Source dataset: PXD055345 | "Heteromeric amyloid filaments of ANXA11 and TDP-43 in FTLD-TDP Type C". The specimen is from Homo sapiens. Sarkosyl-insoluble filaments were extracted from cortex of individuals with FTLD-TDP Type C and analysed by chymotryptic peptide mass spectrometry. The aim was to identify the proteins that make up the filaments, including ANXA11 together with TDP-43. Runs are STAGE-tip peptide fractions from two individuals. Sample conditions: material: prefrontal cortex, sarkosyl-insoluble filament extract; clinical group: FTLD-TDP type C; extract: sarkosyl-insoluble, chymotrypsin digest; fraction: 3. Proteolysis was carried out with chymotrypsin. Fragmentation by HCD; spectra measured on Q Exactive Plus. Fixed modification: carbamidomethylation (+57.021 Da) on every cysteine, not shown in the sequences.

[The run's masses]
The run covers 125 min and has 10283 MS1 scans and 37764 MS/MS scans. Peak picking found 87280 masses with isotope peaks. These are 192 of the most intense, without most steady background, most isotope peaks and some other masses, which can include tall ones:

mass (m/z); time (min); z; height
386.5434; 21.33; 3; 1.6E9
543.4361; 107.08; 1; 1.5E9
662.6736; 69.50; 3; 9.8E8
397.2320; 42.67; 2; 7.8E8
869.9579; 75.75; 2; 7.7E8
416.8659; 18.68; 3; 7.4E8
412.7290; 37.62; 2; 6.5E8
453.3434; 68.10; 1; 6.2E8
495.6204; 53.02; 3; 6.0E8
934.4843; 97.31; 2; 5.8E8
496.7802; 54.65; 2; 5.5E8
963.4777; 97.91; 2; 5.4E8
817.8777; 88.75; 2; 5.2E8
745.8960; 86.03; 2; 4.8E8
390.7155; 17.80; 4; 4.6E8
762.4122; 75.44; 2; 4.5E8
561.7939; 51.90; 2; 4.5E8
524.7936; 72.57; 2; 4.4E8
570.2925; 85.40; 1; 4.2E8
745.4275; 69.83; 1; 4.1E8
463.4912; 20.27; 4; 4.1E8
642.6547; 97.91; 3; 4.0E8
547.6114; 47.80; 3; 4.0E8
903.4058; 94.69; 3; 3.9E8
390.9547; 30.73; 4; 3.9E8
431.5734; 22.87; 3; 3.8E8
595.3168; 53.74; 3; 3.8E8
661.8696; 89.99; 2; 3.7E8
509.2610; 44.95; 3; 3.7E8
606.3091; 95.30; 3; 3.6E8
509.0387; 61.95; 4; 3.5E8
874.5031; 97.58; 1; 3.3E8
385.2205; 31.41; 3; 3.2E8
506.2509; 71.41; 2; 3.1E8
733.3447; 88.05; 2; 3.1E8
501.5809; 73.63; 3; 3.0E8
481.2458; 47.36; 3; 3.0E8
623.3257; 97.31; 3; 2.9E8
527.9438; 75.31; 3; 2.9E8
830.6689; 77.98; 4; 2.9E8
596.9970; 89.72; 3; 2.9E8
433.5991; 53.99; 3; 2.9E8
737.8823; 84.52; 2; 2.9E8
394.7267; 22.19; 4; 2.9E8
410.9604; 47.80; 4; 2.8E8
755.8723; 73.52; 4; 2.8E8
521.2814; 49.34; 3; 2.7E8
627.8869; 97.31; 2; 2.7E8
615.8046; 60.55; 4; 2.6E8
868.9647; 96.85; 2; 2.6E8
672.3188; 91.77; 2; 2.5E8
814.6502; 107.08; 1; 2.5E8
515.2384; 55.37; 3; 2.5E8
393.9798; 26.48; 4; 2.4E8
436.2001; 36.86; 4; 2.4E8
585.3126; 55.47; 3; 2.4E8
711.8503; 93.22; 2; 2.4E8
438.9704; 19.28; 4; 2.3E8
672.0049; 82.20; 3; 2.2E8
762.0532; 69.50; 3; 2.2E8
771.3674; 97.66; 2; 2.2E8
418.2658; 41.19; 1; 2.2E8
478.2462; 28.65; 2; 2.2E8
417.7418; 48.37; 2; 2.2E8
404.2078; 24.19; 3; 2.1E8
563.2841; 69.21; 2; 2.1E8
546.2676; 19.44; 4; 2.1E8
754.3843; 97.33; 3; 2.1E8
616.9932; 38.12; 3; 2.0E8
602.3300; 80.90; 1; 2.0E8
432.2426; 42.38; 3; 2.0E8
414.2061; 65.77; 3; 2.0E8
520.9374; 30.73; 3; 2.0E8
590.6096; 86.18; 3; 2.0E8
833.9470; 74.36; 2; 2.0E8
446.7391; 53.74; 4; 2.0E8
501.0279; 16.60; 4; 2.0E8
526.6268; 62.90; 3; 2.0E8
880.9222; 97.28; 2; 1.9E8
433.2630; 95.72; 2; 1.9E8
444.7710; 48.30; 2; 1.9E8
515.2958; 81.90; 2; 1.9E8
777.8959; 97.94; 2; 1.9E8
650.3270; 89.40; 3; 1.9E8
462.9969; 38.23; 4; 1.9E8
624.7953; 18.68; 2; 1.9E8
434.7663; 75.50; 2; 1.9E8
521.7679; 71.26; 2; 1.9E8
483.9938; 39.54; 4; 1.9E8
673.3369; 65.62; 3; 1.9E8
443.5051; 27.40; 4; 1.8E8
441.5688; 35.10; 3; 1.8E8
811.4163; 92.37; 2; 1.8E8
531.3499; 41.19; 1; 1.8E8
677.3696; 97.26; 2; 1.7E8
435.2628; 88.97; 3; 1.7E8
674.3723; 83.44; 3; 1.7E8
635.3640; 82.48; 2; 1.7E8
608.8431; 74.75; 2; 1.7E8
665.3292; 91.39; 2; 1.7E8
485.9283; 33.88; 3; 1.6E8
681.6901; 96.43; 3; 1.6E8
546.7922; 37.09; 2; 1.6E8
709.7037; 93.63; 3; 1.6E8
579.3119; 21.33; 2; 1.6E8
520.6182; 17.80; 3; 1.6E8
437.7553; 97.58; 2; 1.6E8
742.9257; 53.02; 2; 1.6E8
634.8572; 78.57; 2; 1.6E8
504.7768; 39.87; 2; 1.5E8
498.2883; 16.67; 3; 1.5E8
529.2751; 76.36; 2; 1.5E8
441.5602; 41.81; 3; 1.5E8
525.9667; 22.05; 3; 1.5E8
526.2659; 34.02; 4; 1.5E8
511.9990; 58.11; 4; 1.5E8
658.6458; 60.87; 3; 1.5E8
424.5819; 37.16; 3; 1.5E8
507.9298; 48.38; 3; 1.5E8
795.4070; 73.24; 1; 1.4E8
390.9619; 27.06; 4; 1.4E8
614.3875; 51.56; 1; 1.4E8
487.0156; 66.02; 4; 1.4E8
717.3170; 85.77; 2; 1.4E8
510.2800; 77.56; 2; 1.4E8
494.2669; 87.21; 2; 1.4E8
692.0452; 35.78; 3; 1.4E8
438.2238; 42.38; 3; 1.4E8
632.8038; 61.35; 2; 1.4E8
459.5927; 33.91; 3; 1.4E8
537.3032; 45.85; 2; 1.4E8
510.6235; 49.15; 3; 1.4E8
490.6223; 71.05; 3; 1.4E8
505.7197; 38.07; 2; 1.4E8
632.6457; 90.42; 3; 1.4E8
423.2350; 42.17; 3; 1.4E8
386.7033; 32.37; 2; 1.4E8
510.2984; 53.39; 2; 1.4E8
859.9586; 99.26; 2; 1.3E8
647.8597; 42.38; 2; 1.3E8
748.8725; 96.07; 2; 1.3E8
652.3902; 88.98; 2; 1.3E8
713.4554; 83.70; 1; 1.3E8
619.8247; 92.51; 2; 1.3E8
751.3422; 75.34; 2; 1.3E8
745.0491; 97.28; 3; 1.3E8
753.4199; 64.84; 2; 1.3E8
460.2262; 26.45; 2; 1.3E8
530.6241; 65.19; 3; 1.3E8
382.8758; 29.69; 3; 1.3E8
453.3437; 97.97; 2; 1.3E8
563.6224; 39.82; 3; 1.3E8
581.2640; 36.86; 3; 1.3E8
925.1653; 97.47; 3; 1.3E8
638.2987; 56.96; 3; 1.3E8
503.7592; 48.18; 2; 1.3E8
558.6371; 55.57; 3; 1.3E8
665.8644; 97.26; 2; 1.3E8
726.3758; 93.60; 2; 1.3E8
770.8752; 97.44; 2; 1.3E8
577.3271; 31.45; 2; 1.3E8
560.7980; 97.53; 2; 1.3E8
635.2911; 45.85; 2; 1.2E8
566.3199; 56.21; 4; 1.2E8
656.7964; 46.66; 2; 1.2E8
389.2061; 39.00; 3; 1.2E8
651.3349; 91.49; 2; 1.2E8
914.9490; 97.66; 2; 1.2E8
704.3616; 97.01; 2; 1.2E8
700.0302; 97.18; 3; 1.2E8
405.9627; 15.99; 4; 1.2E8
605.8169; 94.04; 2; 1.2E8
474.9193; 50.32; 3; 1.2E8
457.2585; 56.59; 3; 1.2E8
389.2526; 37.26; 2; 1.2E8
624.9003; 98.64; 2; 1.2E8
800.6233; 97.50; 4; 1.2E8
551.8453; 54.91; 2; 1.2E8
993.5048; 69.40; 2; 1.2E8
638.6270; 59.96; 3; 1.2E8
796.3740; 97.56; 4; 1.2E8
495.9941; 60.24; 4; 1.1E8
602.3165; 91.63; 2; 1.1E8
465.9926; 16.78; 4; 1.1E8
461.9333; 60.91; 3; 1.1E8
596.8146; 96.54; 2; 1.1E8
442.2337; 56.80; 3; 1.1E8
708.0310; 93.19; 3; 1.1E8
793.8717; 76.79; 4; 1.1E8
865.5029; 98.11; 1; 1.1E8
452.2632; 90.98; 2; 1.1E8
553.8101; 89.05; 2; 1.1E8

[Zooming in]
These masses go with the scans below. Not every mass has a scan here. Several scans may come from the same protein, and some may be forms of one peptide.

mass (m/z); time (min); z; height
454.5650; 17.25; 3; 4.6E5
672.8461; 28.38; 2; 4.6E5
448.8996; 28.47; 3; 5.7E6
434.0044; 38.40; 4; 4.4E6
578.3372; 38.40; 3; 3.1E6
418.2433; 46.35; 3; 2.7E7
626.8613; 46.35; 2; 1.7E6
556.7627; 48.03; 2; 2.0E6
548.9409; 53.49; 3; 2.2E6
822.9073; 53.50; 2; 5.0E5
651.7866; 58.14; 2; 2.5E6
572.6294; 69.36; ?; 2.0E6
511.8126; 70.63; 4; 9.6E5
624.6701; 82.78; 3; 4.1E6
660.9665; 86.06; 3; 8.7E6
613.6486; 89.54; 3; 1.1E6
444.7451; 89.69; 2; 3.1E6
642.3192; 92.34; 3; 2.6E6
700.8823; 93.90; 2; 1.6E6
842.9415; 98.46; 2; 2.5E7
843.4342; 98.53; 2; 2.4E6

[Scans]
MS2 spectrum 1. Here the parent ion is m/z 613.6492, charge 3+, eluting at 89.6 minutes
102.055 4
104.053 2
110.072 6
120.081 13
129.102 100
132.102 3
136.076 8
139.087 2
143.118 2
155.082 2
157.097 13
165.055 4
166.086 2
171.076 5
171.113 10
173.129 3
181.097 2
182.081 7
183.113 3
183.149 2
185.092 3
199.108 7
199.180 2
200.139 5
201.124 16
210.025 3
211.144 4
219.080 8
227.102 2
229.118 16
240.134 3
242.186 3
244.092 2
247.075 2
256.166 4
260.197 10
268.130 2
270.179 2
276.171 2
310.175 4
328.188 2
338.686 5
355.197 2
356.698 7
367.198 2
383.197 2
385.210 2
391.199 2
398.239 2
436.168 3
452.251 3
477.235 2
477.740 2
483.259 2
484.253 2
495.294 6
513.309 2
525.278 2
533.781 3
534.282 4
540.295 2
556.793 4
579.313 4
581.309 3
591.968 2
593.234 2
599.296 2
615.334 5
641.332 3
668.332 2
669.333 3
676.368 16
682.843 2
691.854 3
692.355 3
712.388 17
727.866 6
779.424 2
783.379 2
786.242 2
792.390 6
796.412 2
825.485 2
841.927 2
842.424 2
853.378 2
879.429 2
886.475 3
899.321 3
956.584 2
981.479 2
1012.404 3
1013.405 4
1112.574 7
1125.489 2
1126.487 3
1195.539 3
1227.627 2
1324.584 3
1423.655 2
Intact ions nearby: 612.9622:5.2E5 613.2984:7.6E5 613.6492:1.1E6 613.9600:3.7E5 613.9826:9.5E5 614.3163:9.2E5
Marked peaks: y1 at 132.102; y2 at 260.197; y7 at 886.475; y9 at 1112.574; y9++ at 556.793; y12++ at 727.866; y13++ at 792.390; y14++ at 841.927; b2 at 157.097; b3 at 256.166; b4 at 385.210; y2-H2O at 242.186; y11-H2O++ at 669.333; y13-H2O++ at 783.379; b2-H2O at 139.087; b4-H2O at 367.198; a2 at 129.102; internal VVE-H2O at 310.175; internal VVE at 328.188; internal PEHND at 593.234; immonium E at 102.055; immonium H at 110.072; immonium F at 120.081; y14++ iso1 at 842.424
Possible identities:
1. GVVEVENPEHNDFLKL | probable, 90%
Source protein: Septin-2 (SEPTIN2, Q15019)

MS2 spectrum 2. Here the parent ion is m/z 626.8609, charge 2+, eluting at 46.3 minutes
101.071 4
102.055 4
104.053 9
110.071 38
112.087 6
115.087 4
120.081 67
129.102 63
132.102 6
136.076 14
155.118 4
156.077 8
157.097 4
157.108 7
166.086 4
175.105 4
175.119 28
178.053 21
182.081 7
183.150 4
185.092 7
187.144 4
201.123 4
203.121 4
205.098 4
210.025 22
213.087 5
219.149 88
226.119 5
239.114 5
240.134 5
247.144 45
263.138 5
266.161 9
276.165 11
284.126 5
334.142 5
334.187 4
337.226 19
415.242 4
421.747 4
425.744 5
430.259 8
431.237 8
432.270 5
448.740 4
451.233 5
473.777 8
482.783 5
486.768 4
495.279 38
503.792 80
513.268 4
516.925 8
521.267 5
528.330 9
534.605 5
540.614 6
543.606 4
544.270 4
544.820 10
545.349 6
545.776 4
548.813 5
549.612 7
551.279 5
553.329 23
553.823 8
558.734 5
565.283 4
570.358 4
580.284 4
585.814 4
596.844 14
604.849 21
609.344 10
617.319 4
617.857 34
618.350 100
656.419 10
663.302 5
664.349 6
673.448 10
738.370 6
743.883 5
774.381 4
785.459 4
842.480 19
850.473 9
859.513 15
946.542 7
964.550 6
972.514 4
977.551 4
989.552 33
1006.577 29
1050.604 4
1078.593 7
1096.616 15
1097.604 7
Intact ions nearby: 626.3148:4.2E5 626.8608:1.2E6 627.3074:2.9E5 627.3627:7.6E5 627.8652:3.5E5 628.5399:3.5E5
Marked peaks: y1 at 175.119; y2 at 276.165; y3 at 432.270; y4 at 545.349; y5 at 673.448; y5++ at 337.226; y7 at 859.513; y7++ at 430.259; y8 at 1006.577; y8++ at 503.792; y9++ at 553.329; b2 at 247.144; b4 at 451.233; b5 at 580.284; b8 at 977.551; b9 at 1078.593; y1-H2O at 157.108; y3-NH3 at 415.242; y4-NH3 at 528.330; y5-NH3 at 656.419; y6-NH3 at 785.459; y7-NH3 at 842.480; y7-NH3++ at 421.747; y8-NH3 at 989.552; y8-NH3++ at 495.279; y9-NH3++ at 544.820; a2 at 219.149; a9 at 1050.604; p-H2O++ at 617.857; p-NH3++ at 618.350; internal FG at 205.098; internal FGE at 334.142; immonium E at 102.055; immonium R-NH3 at 112.087; immonium F at 120.081
Possible identities:
1. FVFGEKIRTR | secure, 99%
Source protein: ATP-dependent RNA helicase A (DHX9, Q08211)

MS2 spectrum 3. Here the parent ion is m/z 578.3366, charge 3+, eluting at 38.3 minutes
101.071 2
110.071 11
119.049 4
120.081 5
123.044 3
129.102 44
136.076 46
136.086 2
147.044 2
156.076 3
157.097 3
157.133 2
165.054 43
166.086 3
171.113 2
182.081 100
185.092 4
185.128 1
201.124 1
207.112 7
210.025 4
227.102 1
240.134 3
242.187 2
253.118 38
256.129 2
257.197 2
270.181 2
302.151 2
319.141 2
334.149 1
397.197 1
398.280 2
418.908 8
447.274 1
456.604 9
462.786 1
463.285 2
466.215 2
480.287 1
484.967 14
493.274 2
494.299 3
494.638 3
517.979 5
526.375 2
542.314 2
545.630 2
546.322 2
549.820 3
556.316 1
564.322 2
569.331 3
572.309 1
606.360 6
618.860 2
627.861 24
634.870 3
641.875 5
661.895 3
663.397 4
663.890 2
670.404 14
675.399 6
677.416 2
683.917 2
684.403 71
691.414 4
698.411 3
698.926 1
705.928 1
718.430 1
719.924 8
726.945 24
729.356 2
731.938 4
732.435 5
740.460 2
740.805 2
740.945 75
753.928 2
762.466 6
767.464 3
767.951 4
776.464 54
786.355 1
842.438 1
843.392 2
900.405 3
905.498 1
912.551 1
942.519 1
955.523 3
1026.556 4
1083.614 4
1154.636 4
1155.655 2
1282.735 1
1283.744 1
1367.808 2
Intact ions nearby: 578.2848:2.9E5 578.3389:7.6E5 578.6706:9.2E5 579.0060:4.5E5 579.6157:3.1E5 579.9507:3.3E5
Marked peaks: y1 at 182.081; y2 at 253.118; b2 at 157.097; b3 at 270.181; b4 at 398.280; b5 at 526.375; b8 at 912.551; b11++ at 627.861; b12 at 1367.808; b12++ at 684.403; b13++ at 740.945; b14++ at 776.464; b11-H2O++ at 618.860; b12-H2O++ at 675.399; b13-H2O++ at 731.938; b13-NH3++ at 732.435; b14-H2O++ at 767.464; b14-NH3++ at 767.951; a2 at 129.102; a3 at 242.187; internal IA-CO at 157.133; internal GI at 171.113; internal IA at 185.128; internal KK at 257.197; immonium Y at 136.076
Possible identities:
1. VGIKKKEERADLIAY | secure, 98%
Source protein: Cytochrome c (CYCS, P99999)

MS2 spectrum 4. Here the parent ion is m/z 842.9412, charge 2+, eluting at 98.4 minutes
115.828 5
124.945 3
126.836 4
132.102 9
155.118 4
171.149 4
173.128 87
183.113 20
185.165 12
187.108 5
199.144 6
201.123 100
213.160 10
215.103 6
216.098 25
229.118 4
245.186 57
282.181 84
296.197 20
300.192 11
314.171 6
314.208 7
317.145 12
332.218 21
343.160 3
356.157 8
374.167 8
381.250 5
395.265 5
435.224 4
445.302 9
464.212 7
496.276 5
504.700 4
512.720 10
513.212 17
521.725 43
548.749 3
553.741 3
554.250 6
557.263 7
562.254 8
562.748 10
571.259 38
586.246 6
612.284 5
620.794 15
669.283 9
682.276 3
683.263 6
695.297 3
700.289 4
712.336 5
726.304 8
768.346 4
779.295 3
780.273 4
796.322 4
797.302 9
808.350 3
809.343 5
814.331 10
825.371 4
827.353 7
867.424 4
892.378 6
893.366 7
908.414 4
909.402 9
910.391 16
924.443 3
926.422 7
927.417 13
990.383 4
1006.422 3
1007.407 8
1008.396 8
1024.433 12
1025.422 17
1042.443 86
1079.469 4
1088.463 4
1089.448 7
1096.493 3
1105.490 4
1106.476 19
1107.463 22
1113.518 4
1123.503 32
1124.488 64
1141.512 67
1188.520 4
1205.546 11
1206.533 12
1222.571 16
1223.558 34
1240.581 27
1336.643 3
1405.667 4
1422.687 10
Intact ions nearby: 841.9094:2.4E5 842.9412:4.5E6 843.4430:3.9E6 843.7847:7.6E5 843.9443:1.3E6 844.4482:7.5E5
Marked peaks: y1 at 132.102; y2 at 245.186; y3 at 332.218; y4 at 445.302; b2 at 216.098; b3 at 317.145; b4 at 374.167; b6 at 586.246; b7 at 700.289; b8 at 814.331; b9 at 927.417; b10 at 1042.443; b11 at 1141.512; b12 at 1240.581; y3-H2O at 314.208; b4-H2O at 356.157; b7-H2O at 682.276; b7-NH3 at 683.263; b8-H2O at 796.322; b8-NH3 at 797.302; b9-H2O at 909.402; b9-NH3 at 910.391; b10-H2O at 1024.433; b10-NH3 at 1025.422; b11-H2O at 1123.503; b11-NH3 at 1124.488; b12-H2O at 1222.571; b12-NH3 at 1223.558; b13-NH3 at 1336.643; b14-H2O at 1422.687; a11 at 1113.518; internal VV-CO at 171.149; internal IS-CO at 173.128; internal IS-H2O at 183.113; internal VI-CO at 185.165; internal DV-CO at 187.108; internal VV at 199.144; internal IS at 201.123; internal VI at 213.160; internal DV at 215.103; internal LD at 229.118; internal VIS-H2O at 282.181; internal VIS at 300.192; internal DVV at 314.171; internal NLD at 343.160; internal PDNNLD at 669.283
Possible identities:
1. TNTGPDNNLDVVISLL | secure, 99%
Source protein: ATP-dependent RNA helicase A (DHX9, Q08211)

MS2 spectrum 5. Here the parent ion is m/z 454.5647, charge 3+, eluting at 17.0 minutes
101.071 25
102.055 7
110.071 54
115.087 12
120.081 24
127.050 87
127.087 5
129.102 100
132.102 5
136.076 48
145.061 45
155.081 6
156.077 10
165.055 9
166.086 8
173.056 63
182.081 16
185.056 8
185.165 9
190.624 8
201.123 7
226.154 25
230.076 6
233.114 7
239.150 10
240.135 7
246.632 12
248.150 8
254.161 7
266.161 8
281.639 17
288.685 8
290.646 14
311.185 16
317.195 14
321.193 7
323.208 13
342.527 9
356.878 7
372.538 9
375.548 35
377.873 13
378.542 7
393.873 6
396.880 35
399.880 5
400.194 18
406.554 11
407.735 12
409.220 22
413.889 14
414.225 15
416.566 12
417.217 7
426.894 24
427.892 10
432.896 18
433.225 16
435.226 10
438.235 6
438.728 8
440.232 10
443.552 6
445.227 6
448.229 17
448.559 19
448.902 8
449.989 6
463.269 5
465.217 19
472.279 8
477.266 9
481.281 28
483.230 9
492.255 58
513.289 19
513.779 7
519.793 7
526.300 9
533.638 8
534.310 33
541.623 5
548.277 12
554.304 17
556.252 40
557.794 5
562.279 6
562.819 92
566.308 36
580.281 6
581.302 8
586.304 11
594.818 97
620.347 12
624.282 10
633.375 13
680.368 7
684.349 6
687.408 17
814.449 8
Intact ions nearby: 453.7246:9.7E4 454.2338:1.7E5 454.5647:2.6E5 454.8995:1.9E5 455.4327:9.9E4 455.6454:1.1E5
Marked peaks: y1 at 182.081; y3 at 409.220; y4 at 556.252; y5 at 684.349; y9++ at 566.308; y9+++ at 377.873; y10++ at 594.818; y10+++ at 396.880; y11+++ at 435.226; b2 at 173.056; b3 at 230.076; b5 at 483.230; b6 at 580.281; b6++ at 290.646; y4-CH4SO at 492.255; y5-CH4SO at 620.347; y9-CH4SO++ at 534.310; y9-NH3++ at 557.794; y10-CH4SO++ at 562.819; y10-NH3++ at 586.304; b5-H2O at 465.217; b5-H2O++ at 233.114; b6-H2O++ at 281.639; b11-H2O++ at 581.302; a2 at 145.061; p-CH4SO+++ at 432.896; p-H2O+++ at 448.229; p-NH3+++ at 448.559; internal GPR at 311.185; internal PPK at 323.208; immonium Y at 136.076
Possible identities:
1. GDGPRPPKM[Oxidation]ARY selected as M+1 | secure, 99%
Source protein: ATP-dependent RNA helicase A (DHX9, Q08211)

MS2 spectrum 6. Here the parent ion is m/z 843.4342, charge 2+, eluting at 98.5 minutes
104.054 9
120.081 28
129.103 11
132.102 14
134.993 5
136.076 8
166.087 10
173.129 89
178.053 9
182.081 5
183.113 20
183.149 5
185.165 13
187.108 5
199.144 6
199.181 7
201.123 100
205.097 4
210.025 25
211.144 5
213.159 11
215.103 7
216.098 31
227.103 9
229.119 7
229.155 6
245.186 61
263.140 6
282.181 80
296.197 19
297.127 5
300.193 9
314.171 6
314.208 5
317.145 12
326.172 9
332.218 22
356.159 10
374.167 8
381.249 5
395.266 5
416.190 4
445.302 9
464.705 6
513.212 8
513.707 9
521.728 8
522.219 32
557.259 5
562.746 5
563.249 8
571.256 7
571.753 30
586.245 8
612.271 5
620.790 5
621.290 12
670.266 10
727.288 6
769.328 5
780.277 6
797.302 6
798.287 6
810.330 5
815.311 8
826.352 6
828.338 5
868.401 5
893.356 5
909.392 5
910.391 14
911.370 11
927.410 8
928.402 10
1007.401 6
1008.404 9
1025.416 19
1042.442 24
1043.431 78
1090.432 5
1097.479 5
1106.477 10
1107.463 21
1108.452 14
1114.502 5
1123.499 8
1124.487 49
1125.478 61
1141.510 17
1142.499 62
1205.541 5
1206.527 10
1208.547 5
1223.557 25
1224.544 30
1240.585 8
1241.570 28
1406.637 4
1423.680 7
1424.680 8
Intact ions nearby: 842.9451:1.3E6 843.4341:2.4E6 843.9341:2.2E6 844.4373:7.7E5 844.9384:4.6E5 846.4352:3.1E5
Compared with scan 4, this peptide measures about 0.99 Da heavier. The peaks in common include scan 4's b2, b3, b4, b6, y1, y2, y3 and y4. Moved by the same mass: scan 4's b8 to 815.311, b9 to 928.402, b10 to 1043.431, b11 to 1142.499, b12 to 1241.570.
Marked peaks: y1 at 132.102; y2 at 245.186; y3 at 332.218; y4 at 445.302; b2 at 216.098; b3 at 317.145; b4 at 374.167; b6 at 586.245; b8 at 815.311; b9 at 928.402; b10 at 1043.431; b11 at 1142.499; b12 at 1241.570; y3-H2O at 314.208; b4-H2O at 356.159; b8-H2O at 797.302; b8-NH3 at 798.287; b9-H2O at 910.391; b9-NH3 at 911.370; b10-H2O at 1025.416; b11-H2O at 1124.487; b11-NH3 at 1125.478; b12-H2O at 1223.557; b12-NH3 at 1224.544; b14-H2O at 1423.680; a11 at 1114.502; internal VIS-H2O at 282.181; internal VIS at 300.193; internal DVV at 314.171; internal PDN[Deamidated]NLD at 670.266; b14-H2O iso1 at 1424.680
Possible identities:
1. TNTGPDN[Deamidated]NLDVVISLL | favoured, 65%
2. TNTGPDNN[Deamidated]LDVVISLL | outside chance, 35%
Source protein: ATP-dependent RNA helicase A (DHX9, Q08211)

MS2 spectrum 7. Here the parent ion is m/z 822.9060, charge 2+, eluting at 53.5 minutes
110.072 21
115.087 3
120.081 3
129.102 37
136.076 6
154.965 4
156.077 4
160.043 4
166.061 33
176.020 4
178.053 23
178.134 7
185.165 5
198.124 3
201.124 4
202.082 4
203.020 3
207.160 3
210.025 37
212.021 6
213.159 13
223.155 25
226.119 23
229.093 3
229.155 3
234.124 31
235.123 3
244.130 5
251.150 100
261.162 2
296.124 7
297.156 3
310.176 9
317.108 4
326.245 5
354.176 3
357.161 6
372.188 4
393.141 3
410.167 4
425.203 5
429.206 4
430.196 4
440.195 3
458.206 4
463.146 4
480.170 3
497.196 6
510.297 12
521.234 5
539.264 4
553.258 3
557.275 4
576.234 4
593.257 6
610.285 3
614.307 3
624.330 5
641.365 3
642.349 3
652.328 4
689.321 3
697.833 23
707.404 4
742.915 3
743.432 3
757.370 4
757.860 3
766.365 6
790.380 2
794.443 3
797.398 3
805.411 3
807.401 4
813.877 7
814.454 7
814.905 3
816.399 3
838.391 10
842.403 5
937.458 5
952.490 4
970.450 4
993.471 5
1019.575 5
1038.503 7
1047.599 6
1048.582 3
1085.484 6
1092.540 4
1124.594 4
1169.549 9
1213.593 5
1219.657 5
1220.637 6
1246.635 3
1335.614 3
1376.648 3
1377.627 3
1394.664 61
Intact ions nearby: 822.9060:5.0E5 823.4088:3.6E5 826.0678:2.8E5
Marked peaks: y2 at 310.176; y3 at 425.203; y4 at 553.258; y5 at 652.328; y7 at 838.391; y8 at 937.458; y9 at 1038.503; y10 at 1169.549; y12 at 1394.664; y12++ at 697.833; y13++ at 766.365; b2 at 251.150; b9 at 993.471; b10 at 1092.540; b12 at 1335.614; y12-H2O at 1376.648; y12-NH3 at 1377.627; y12-NH3++ at 689.321; y13-NH3++ at 757.860; b7-NH3 at 790.380; a2 at 223.155; internal PQ-CO at 198.124; internal TV at 201.124; internal PQ at 226.119; internal DK at 244.130; internal QDK at 372.188; internal PQMT at 458.206; internal PQMTV at 557.275; immonium H at 110.072; immonium Y at 136.076
Possible identities:
1. LHPQMTVGEVQDKY | secure, 99%
Source protein: Protein-tyrosine kinase 2-beta (PTK2B, Q14289)

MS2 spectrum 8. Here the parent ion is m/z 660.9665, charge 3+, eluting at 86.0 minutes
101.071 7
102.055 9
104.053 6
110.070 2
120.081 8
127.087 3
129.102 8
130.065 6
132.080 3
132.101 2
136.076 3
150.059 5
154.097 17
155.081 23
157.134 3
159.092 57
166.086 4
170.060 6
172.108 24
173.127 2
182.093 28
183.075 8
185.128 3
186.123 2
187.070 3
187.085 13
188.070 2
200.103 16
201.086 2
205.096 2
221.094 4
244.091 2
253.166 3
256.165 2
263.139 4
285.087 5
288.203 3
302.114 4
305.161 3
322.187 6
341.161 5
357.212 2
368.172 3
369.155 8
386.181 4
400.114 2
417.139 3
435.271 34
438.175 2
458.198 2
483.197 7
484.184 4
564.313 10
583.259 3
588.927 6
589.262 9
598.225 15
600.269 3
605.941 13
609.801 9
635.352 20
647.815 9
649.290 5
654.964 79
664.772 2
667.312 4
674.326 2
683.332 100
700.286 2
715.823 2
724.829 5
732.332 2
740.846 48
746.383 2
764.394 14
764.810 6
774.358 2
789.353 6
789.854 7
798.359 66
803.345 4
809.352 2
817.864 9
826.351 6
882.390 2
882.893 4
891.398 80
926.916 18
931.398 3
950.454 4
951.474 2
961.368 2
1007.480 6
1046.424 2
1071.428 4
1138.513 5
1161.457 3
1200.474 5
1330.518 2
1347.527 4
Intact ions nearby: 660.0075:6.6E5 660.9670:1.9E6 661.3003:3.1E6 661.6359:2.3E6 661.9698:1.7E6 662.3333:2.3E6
Marked peaks: y1 at 166.086; y2 at 322.187; y3 at 435.271; y4 at 564.313; y5 at 635.352; y6 at 764.394; y8 at 950.454; y9 at 1007.480; y10 at 1138.513; y11++ at 647.815; y12++ at 683.332; y13++ at 740.846; y14++ at 798.359; y15++ at 891.398; y16++ at 926.916; b2 at 200.103; b3 at 386.181; y2-NH3 at 305.161; y6-H2O at 746.383; y12-H2O++ at 674.326; y13-NH3++ at 732.332; y14-H2O++ at 789.353; y15-H2O++ at 882.390; y15-NH3++ at 882.893; b2-H2O at 182.093; b2-NH3 at 183.075; b3-H2O at 368.172; b3-NH3 at 369.155; b4-H2O at 483.197; b4-NH3 at 484.184; b5-H2O at 598.225; b7-NH3 at 826.351; b10-NH3 at 1071.428; b11-NH3 at 1200.474; b12-H2O++ at 664.772; b13-H2O++ at 700.286; b14-H2O++ at 764.810; a1 at 101.071; a2 at 172.108; p-H2O+++ at 654.964; internal DA at 187.070; internal EA at 201.086; internal GGE at 244.091; internal WD at 302.114; internal WDD at 417.139; internal DDAR at 458.198; immonium E at 102.055; immonium M at 104.053; immonium F at 120.081; immonium W at 159.092; y14-H2O++ iso1 at 789.854
Possible identities:
1. QAWDDARMGGEEAEIRF | secure, 99%
Source protein: ATP-dependent RNA helicase A (DHX9, Q08211)

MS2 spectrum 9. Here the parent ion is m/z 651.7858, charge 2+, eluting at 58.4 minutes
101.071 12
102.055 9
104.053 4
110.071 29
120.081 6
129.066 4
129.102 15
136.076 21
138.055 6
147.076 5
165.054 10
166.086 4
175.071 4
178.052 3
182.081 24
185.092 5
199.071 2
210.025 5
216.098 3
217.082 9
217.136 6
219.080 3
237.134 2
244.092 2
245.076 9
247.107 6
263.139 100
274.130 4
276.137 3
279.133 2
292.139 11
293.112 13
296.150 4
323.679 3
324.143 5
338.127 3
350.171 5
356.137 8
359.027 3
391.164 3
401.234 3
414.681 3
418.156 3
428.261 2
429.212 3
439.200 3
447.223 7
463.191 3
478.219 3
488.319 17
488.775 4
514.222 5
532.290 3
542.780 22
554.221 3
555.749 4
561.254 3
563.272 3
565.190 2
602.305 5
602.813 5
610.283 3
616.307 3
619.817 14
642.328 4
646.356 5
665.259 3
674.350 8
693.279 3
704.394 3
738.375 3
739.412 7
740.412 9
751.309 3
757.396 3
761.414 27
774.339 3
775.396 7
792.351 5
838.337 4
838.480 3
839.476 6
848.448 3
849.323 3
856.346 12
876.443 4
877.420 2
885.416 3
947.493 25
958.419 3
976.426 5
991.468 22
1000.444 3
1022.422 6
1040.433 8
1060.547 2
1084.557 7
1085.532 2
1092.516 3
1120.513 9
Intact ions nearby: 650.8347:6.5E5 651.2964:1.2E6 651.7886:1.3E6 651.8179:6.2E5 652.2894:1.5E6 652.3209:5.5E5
Marked peaks: y1 at 166.086; y2 at 263.139; y3 at 350.171; y4 at 447.223; y5 at 610.283; y6 at 738.375; y7 at 885.416; y8 at 1000.444; b2 at 175.071; b4 at 418.156; b5 at 565.190; b6 at 693.279; b7 at 856.346; b9 at 1040.433; y4-H2O at 429.212; y9-H2O++ at 555.749; b7-CH4SO at 792.351; b7-H2O at 838.337; b9-H2O at 1022.422; a2 at 147.076; internal DM[Oxidation]K at 391.164; internal M[Oxidation]KY at 439.200; immonium Q at 101.071; immonium M at 104.053; immonium F at 120.081; immonium Y at 136.076
Possible identities:
1. SSQDM[Oxidation]KYPSPF | secure, 99%
Source protein: ATP-dependent RNA helicase A (DHX9, Q08211)

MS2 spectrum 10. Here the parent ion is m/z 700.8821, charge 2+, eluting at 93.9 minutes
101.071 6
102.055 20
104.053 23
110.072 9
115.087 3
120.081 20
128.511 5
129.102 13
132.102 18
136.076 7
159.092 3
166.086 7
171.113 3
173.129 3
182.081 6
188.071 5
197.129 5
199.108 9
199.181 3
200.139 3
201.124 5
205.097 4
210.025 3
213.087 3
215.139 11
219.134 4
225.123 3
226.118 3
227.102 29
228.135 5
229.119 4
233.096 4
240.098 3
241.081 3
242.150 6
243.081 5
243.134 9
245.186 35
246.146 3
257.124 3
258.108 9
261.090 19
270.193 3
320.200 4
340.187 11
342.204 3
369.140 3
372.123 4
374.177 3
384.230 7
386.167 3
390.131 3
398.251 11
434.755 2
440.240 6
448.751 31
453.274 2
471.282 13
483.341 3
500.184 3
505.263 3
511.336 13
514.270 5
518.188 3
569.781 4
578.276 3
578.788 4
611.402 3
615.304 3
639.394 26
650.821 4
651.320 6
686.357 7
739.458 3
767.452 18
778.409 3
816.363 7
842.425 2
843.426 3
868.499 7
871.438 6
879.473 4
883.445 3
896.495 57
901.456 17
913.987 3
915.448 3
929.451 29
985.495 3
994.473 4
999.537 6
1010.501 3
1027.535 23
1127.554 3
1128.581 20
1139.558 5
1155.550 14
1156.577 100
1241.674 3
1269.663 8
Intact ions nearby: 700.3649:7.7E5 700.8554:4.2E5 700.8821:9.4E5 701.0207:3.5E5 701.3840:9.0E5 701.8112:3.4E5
Marked peaks: y1 at 132.102; y2 at 245.186; b2 at 270.193; b3 at 398.251; b4 at 511.336; b5 at 639.394; b5++ at 320.200; b6 at 767.452; b6++ at 384.230; b7 at 896.495; b7++ at 448.751; b8 at 1027.535; b8++ at 514.270; b9 at 1156.577; b9++ at 578.788; b10 at 1269.663; y8-H2O at 985.495; b7-NH3 at 879.473; b7-NH3++ at 440.240; b8-NH3 at 1010.501; b9-NH3 at 1139.558; a4 at 483.341; a5 at 611.402; a6 at 739.458; a7 at 868.499; a8 at 999.537; a9 at 1128.581; a10 at 1241.674; internal EL-CO at 215.139; internal EL-H2O at 225.123; internal EM-CO at 233.096; internal QE-H2O at 240.098; internal LQ at 242.150; internal EM-H2O at 243.081; internal EL at 243.134; internal QQ at 257.124; internal QE at 258.108; internal EM at 261.090; internal EME-H2O at 372.123; internal MEL at 374.177; internal QQE at 386.167; internal EME at 390.131; internal QEME at 518.188; immonium Q at 101.071; immonium E at 102.055; immonium M at 104.053
Possible identities:
1. RLQLQQEMELL | secure, 99%
Source protein: Serine/threonine-protein kinase TAO3 (TAOK3, Q9H2K8)

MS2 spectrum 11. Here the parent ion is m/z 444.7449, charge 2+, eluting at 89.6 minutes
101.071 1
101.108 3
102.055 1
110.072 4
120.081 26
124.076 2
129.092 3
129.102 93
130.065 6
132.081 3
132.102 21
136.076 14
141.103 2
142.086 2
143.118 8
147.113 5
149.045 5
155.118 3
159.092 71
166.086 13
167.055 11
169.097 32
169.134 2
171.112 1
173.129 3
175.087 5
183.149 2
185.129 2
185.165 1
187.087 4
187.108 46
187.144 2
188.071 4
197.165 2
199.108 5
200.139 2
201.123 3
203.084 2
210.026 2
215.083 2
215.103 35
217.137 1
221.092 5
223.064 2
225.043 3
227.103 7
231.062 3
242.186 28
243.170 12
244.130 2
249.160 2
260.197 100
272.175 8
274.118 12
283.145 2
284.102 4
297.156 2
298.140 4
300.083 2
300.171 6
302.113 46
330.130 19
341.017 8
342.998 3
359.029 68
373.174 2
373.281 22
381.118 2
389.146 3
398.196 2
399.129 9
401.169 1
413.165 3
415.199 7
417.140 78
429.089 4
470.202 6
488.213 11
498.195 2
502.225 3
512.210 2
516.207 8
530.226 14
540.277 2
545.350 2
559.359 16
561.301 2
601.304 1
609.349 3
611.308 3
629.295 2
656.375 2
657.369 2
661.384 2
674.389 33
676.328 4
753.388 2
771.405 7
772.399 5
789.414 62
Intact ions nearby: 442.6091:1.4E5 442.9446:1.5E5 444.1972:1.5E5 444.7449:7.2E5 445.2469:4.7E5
Marked peaks: y1 at 132.102; y2 at 260.197; y3 at 373.281; y4 at 559.359; y5 at 674.389; y6 at 789.414; b2 at 215.103; b3 at 330.130; b4 at 516.207; b5 at 629.295; y2-H2O at 242.186; y2-NH3 at 243.170; y5-H2O at 656.375; y6-H2O at 771.405; b4-H2O at 498.195; a2 at 187.108; a4 at 488.213; internal DD at 231.062; internal WI-CO at 272.175; internal DW-CO at 274.118; internal WI at 300.171; internal DW at 302.113; internal DWI at 415.199; internal DDW at 417.140; internal DDWI at 530.226; immonium K at 101.108; immonium W at 159.092
Possible identities:
1. VDDWIKL | secure, 99%
Source protein: ATP-dependent RNA helicase A (DHX9, Q08211)

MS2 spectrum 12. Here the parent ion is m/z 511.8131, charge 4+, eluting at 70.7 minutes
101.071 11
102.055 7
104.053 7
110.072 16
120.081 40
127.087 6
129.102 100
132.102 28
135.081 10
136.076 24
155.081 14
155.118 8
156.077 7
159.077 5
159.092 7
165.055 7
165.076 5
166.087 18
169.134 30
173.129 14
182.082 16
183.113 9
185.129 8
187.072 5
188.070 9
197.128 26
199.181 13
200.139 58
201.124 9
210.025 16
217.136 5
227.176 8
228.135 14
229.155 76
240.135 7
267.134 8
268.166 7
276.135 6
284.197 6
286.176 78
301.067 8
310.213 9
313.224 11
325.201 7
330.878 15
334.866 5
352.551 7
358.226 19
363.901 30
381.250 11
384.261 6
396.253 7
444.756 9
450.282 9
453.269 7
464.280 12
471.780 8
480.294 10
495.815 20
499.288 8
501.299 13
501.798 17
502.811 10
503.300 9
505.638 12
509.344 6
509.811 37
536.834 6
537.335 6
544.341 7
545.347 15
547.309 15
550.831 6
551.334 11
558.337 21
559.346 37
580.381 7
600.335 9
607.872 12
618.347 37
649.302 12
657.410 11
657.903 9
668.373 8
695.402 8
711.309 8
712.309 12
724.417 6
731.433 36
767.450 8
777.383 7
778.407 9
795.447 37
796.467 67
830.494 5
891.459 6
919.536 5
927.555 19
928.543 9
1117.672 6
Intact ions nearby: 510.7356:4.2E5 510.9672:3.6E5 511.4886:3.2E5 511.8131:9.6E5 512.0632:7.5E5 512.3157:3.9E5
Marked peaks: y1 at 132.102; y5 at 547.309; y6 at 618.347; y7 at 731.433; y8 at 830.494; y9 at 927.555; y9++ at 464.280; b2 at 200.139; b3 at 313.224; b4 at 450.282; b8++ at 453.269; b9++ at 509.811; b10++ at 559.346; b11++ at 607.872; b12++ at 657.410; y6-H2O at 600.335; b2-NH3 at 183.113; b8-NH3++ at 444.756; b9-NH3++ at 501.299; b10-NH3++ at 550.831; internal VIA at 284.197; internal IVP at 310.213; internal PVIA at 381.250; internal IAKA at 384.261; internal PVIAK at 509.344; internal PVIAKA at 580.381; immonium H at 110.072
Possible identities:
1. KAIHNKVNIVPVIAKADTL | secure, 99%
Source protein: Septin-2 (SEPTIN2, Q15019)

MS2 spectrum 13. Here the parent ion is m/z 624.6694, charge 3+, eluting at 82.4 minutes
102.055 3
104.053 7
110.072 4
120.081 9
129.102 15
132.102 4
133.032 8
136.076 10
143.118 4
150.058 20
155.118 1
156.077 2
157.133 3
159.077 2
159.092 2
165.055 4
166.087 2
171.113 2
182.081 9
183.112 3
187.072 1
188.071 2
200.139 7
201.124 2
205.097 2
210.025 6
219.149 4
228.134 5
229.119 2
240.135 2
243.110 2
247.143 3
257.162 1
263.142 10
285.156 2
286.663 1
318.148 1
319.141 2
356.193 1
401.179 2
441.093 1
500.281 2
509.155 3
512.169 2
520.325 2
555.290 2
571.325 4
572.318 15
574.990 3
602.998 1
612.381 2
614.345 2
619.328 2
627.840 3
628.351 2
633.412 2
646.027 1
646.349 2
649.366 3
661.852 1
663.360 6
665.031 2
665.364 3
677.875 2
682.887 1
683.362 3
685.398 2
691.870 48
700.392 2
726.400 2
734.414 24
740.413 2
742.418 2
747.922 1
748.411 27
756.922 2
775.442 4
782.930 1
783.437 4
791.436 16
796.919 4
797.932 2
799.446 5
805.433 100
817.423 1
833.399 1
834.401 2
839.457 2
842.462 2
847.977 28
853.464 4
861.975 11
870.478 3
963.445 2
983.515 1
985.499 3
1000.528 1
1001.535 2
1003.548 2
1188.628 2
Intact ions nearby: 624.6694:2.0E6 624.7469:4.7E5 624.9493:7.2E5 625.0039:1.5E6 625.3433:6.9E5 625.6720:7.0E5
Marked peaks: y1 at 150.058; y2 at 263.142; b8++ at 500.281; b11++ at 627.840; b12++ at 663.360; b13++ at 691.870; b14++ at 748.411; b15++ at 805.433; b16++ at 861.975; y16-H2O++ at 870.478; b11-NH3++ at 619.328; b13-NH3++ at 683.362; b15-NH3++ at 796.919; b16-NH3++ at 853.464; internal GI-CO at 143.118; internal SA at 159.077; internal GI at 171.113; internal IS-H2O at 183.112; internal IN-CO at 200.139; internal IS at 201.124; internal IN at 228.134; internal GIN at 285.156; internal AGIN at 356.193; immonium M at 104.053
Possible identities:
1. NMIRQISRPSAAGINLM | probable, 90%
Source protein: ATP-dependent RNA helicase A (DHX9, Q08211)

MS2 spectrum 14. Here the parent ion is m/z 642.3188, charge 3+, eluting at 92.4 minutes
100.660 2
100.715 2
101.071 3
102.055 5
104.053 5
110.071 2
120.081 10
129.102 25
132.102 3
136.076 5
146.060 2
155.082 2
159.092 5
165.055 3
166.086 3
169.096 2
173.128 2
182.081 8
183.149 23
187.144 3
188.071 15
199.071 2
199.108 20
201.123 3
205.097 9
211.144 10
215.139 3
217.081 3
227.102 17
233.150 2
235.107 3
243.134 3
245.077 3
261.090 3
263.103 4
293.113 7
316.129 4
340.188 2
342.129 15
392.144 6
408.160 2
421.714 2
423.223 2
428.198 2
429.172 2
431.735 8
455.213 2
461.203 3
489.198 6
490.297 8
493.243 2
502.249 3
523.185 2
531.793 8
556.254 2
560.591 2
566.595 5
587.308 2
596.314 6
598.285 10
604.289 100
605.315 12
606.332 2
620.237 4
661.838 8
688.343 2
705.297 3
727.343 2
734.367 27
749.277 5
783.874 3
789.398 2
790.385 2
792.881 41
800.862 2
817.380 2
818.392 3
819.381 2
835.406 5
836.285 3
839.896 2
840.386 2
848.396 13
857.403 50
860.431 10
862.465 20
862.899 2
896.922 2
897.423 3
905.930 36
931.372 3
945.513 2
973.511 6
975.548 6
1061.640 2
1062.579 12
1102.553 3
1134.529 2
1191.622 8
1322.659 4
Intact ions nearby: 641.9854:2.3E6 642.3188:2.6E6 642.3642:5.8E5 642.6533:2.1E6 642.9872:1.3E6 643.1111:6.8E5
Marked peaks: y1 at 132.102; y2 at 233.150; y4 at 490.297; y6 at 734.367; y7 at 862.465; y7++ at 431.735; y8 at 975.548; y9 at 1062.579; y9++ at 531.793; y10 at 1191.622; y10++ at 596.314; y11 at 1322.659; y11++ at 661.838; y13++ at 792.881; y14++ at 857.403; y15++ at 905.930; y15+++ at 604.289; b2 at 211.144; b3 at 340.188; b4 at 455.213; b15++ at 896.922; y2-H2O at 215.139; y7-NH3++ at 423.223; y13-H2O++ at 783.874; y14-H2O++ at 848.396; y15-NH3++ at 897.423; a2 at 183.149; internal SL-CO at 173.128; internal ES-H2O at 199.071; internal PE-CO at 199.108; internal SL at 201.123; internal ES at 217.081; internal PE at 227.102; internal DF-CO at 235.107; internal ED at 245.077; internal ME at 261.090; internal DF at 263.103; internal PED at 342.129; internal EDF at 392.144; internal FME at 408.160; internal MESL at 461.203; internal PEDF at 489.198; internal EDFM at 523.185; internal PEDFM at 620.237; internal PEDFME at 749.277; immonium E at 102.055; immonium M at 104.053; immonium F at 120.081
Possible identities:
1. LPEDFMESLKEDRTTL selected as M+1 | secure, 99%
Source protein: Protein-tyrosine kinase 2-beta (PTK2B, Q14289)

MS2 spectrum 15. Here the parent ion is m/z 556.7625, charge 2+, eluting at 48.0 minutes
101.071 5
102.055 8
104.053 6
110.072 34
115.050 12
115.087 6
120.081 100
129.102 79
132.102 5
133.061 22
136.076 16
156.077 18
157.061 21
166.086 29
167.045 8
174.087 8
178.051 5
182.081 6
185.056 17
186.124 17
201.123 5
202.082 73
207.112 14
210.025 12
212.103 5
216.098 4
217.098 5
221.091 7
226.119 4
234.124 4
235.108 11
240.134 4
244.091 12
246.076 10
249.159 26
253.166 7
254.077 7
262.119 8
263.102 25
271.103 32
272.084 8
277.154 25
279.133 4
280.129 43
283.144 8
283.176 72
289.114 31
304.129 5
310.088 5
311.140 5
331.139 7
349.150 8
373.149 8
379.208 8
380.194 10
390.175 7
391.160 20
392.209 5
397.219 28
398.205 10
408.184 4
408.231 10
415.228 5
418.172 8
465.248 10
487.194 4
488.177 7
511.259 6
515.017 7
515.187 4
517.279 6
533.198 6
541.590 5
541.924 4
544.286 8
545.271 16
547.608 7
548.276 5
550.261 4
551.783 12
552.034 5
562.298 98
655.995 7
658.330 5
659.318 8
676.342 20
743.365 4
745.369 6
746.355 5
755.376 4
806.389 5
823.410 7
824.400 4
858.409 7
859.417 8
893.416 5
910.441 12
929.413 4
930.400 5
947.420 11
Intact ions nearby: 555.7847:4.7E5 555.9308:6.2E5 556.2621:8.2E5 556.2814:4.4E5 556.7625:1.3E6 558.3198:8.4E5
Marked peaks: y1 at 166.086; y2 at 280.129; y4 at 465.248; y5 at 562.298; y6 at 676.342; y7 at 823.410; y8 at 910.441; b2 at 202.082; b3 at 289.114; y2-H2O at 262.119; y2-NH3 at 263.102; y5-NH3 at 545.271; y6-NH3 at 659.318; y7-NH3 at 806.389; y8-NH3 at 893.416; b2-NH3 at 185.056; b3-H2O at 271.103; b3-NH3 at 272.084; b4-H2O at 418.172; b5-NH3 at 533.198; b8-NH3++ at 408.184; b9-NH3 at 929.413; a2 at 174.087; internal GK at 186.124; internal SF-CO at 207.112; internal NP at 212.103; internal SF-H2O at 217.098; internal SF at 235.108; internal PGK at 283.176; internal NSF-H2O at 331.139; internal NSF at 349.150; internal NPGK at 397.219; immonium F at 120.081
Possible identities:
1. SNSFNPGKNF selected as M+1 | secure, 99%
Source protein: Protein-tyrosine kinase 2-beta (PTK2B, Q14289)

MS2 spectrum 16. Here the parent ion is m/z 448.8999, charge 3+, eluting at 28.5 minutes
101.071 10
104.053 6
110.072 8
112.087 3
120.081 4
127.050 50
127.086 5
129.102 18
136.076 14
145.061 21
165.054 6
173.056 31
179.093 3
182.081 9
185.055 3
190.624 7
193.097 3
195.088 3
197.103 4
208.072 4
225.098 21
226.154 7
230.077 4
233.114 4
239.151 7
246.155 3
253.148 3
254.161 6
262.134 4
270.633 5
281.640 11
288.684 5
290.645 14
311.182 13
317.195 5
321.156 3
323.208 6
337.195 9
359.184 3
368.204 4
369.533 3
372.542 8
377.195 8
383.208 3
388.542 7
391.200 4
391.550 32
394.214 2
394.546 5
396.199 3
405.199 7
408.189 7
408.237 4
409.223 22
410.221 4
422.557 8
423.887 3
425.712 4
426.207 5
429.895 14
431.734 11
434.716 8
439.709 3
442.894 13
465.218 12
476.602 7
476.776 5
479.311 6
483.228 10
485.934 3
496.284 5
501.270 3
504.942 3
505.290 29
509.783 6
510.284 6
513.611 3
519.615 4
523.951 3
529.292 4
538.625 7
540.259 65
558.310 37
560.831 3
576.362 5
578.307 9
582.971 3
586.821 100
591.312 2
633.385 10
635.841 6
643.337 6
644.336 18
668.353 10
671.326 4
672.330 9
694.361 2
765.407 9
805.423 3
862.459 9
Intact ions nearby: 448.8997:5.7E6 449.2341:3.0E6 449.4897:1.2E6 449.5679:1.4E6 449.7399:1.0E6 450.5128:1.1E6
Marked peaks: y1 at 182.081; y3 at 409.223; y4 at 540.259; y4++ at 270.633; y5 at 668.353; y6 at 765.407; y6++ at 383.208; y7 at 862.459; y7++ at 431.734; y8++ at 509.783; y9++ at 558.310; y9+++ at 372.542; y10++ at 586.821; y10+++ at 391.550; y11++ at 644.336; y11+++ at 429.895; b2 at 173.056; b3 at 230.077; b5 at 483.228; b6++ at 290.645; b8 at 805.423; y2-NH3 at 321.156; y8-NH3++ at 501.270; y10-NH3++ at 578.307; b5-H2O at 465.218; b5-H2O++ at 233.114; b6-H2O++ at 281.640; b8-H2O++ at 394.214; a2 at 145.061; p-H2O+++ at 442.894; internal PK at 226.154; internal PR at 254.161; internal GPR at 311.182; internal PPK at 323.208; internal MAR at 359.184; internal GPRP at 408.237; internal DGPR at 426.207; internal RPPK at 479.311; internal PRPPK at 576.362; immonium M at 104.053; immonium R-NH3 at 112.087; immonium Y at 136.076; y8++ iso1 at 510.284
Possible identities:
1. GDGPRPPKMARY | secure, 99%
Source protein: ATP-dependent RNA helicase A (DHX9, Q08211)

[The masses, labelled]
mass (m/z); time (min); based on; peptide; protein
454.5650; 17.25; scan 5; GDGPRPPKM[Oxidation]ARY selected as M+1; DHX9
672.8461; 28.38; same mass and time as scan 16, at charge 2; GDGPRPPKMARY; DHX9
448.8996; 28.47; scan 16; GDGPRPPKMARY; DHX9
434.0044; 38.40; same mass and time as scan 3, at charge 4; VGIKKKEERADLIAY; CYCS
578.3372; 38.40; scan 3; VGIKKKEERADLIAY; CYCS
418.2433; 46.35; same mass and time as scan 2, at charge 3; FVFGEKIRTR; DHX9
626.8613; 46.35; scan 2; FVFGEKIRTR; DHX9
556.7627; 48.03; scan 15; SNSFNPGKNF selected as M+1; PTK2B
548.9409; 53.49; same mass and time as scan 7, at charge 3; LHPQMTVGEVQDKY; PTK2B
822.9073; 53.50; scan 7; LHPQMTVGEVQDKY; PTK2B
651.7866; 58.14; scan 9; SSQDM[Oxidation]KYPSPF; DHX9
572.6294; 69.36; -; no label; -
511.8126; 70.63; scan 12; KAIHNKVNIVPVIAKADTL; SEPTIN2
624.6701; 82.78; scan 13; NMIRQISRPSAAGINLM; DHX9
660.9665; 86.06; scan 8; QAWDDARMGGEEAEIRF; DHX9
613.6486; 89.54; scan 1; GVVEVENPEHNDFLKL; SEPTIN2
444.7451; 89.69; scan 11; VDDWIKL; DHX9
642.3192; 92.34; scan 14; LPEDFMESLKEDRTTL selected as M+1; PTK2B
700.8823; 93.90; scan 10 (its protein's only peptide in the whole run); RLQLQQEMELL; TAOK3 (rests on one peptide)
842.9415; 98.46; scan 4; TNTGPDNNLDVVISLL; DHX9
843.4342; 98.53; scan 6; TNTGPDN[Deamidated]NLDVVISLL (site uncertain); DHX9

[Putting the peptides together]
- Scans 1 and 12: 2 peptides of Septin-2 (SEPTIN2, Q15019). These scans cover residues 169-187 and 261-276 of its 361 residues.
- Scans 2, 4, 5, 6, 8, 9, 11, 13 and 16: 7 peptides of ATP-dependent RNA helicase A (DHX9, Q08211). These scans cover residues 923-939, 980-995, 1032-1052, 1084-1090, 1133-1149 and 1156-1167 of its 1270 residues.
- Scans 7, 14 and 15: 3 peptides of Protein-tyrosine kinase 2-beta (PTK2B, Q14289). These scans cover residues 47-56, 105-118 and 136-151 of its 1009 residues.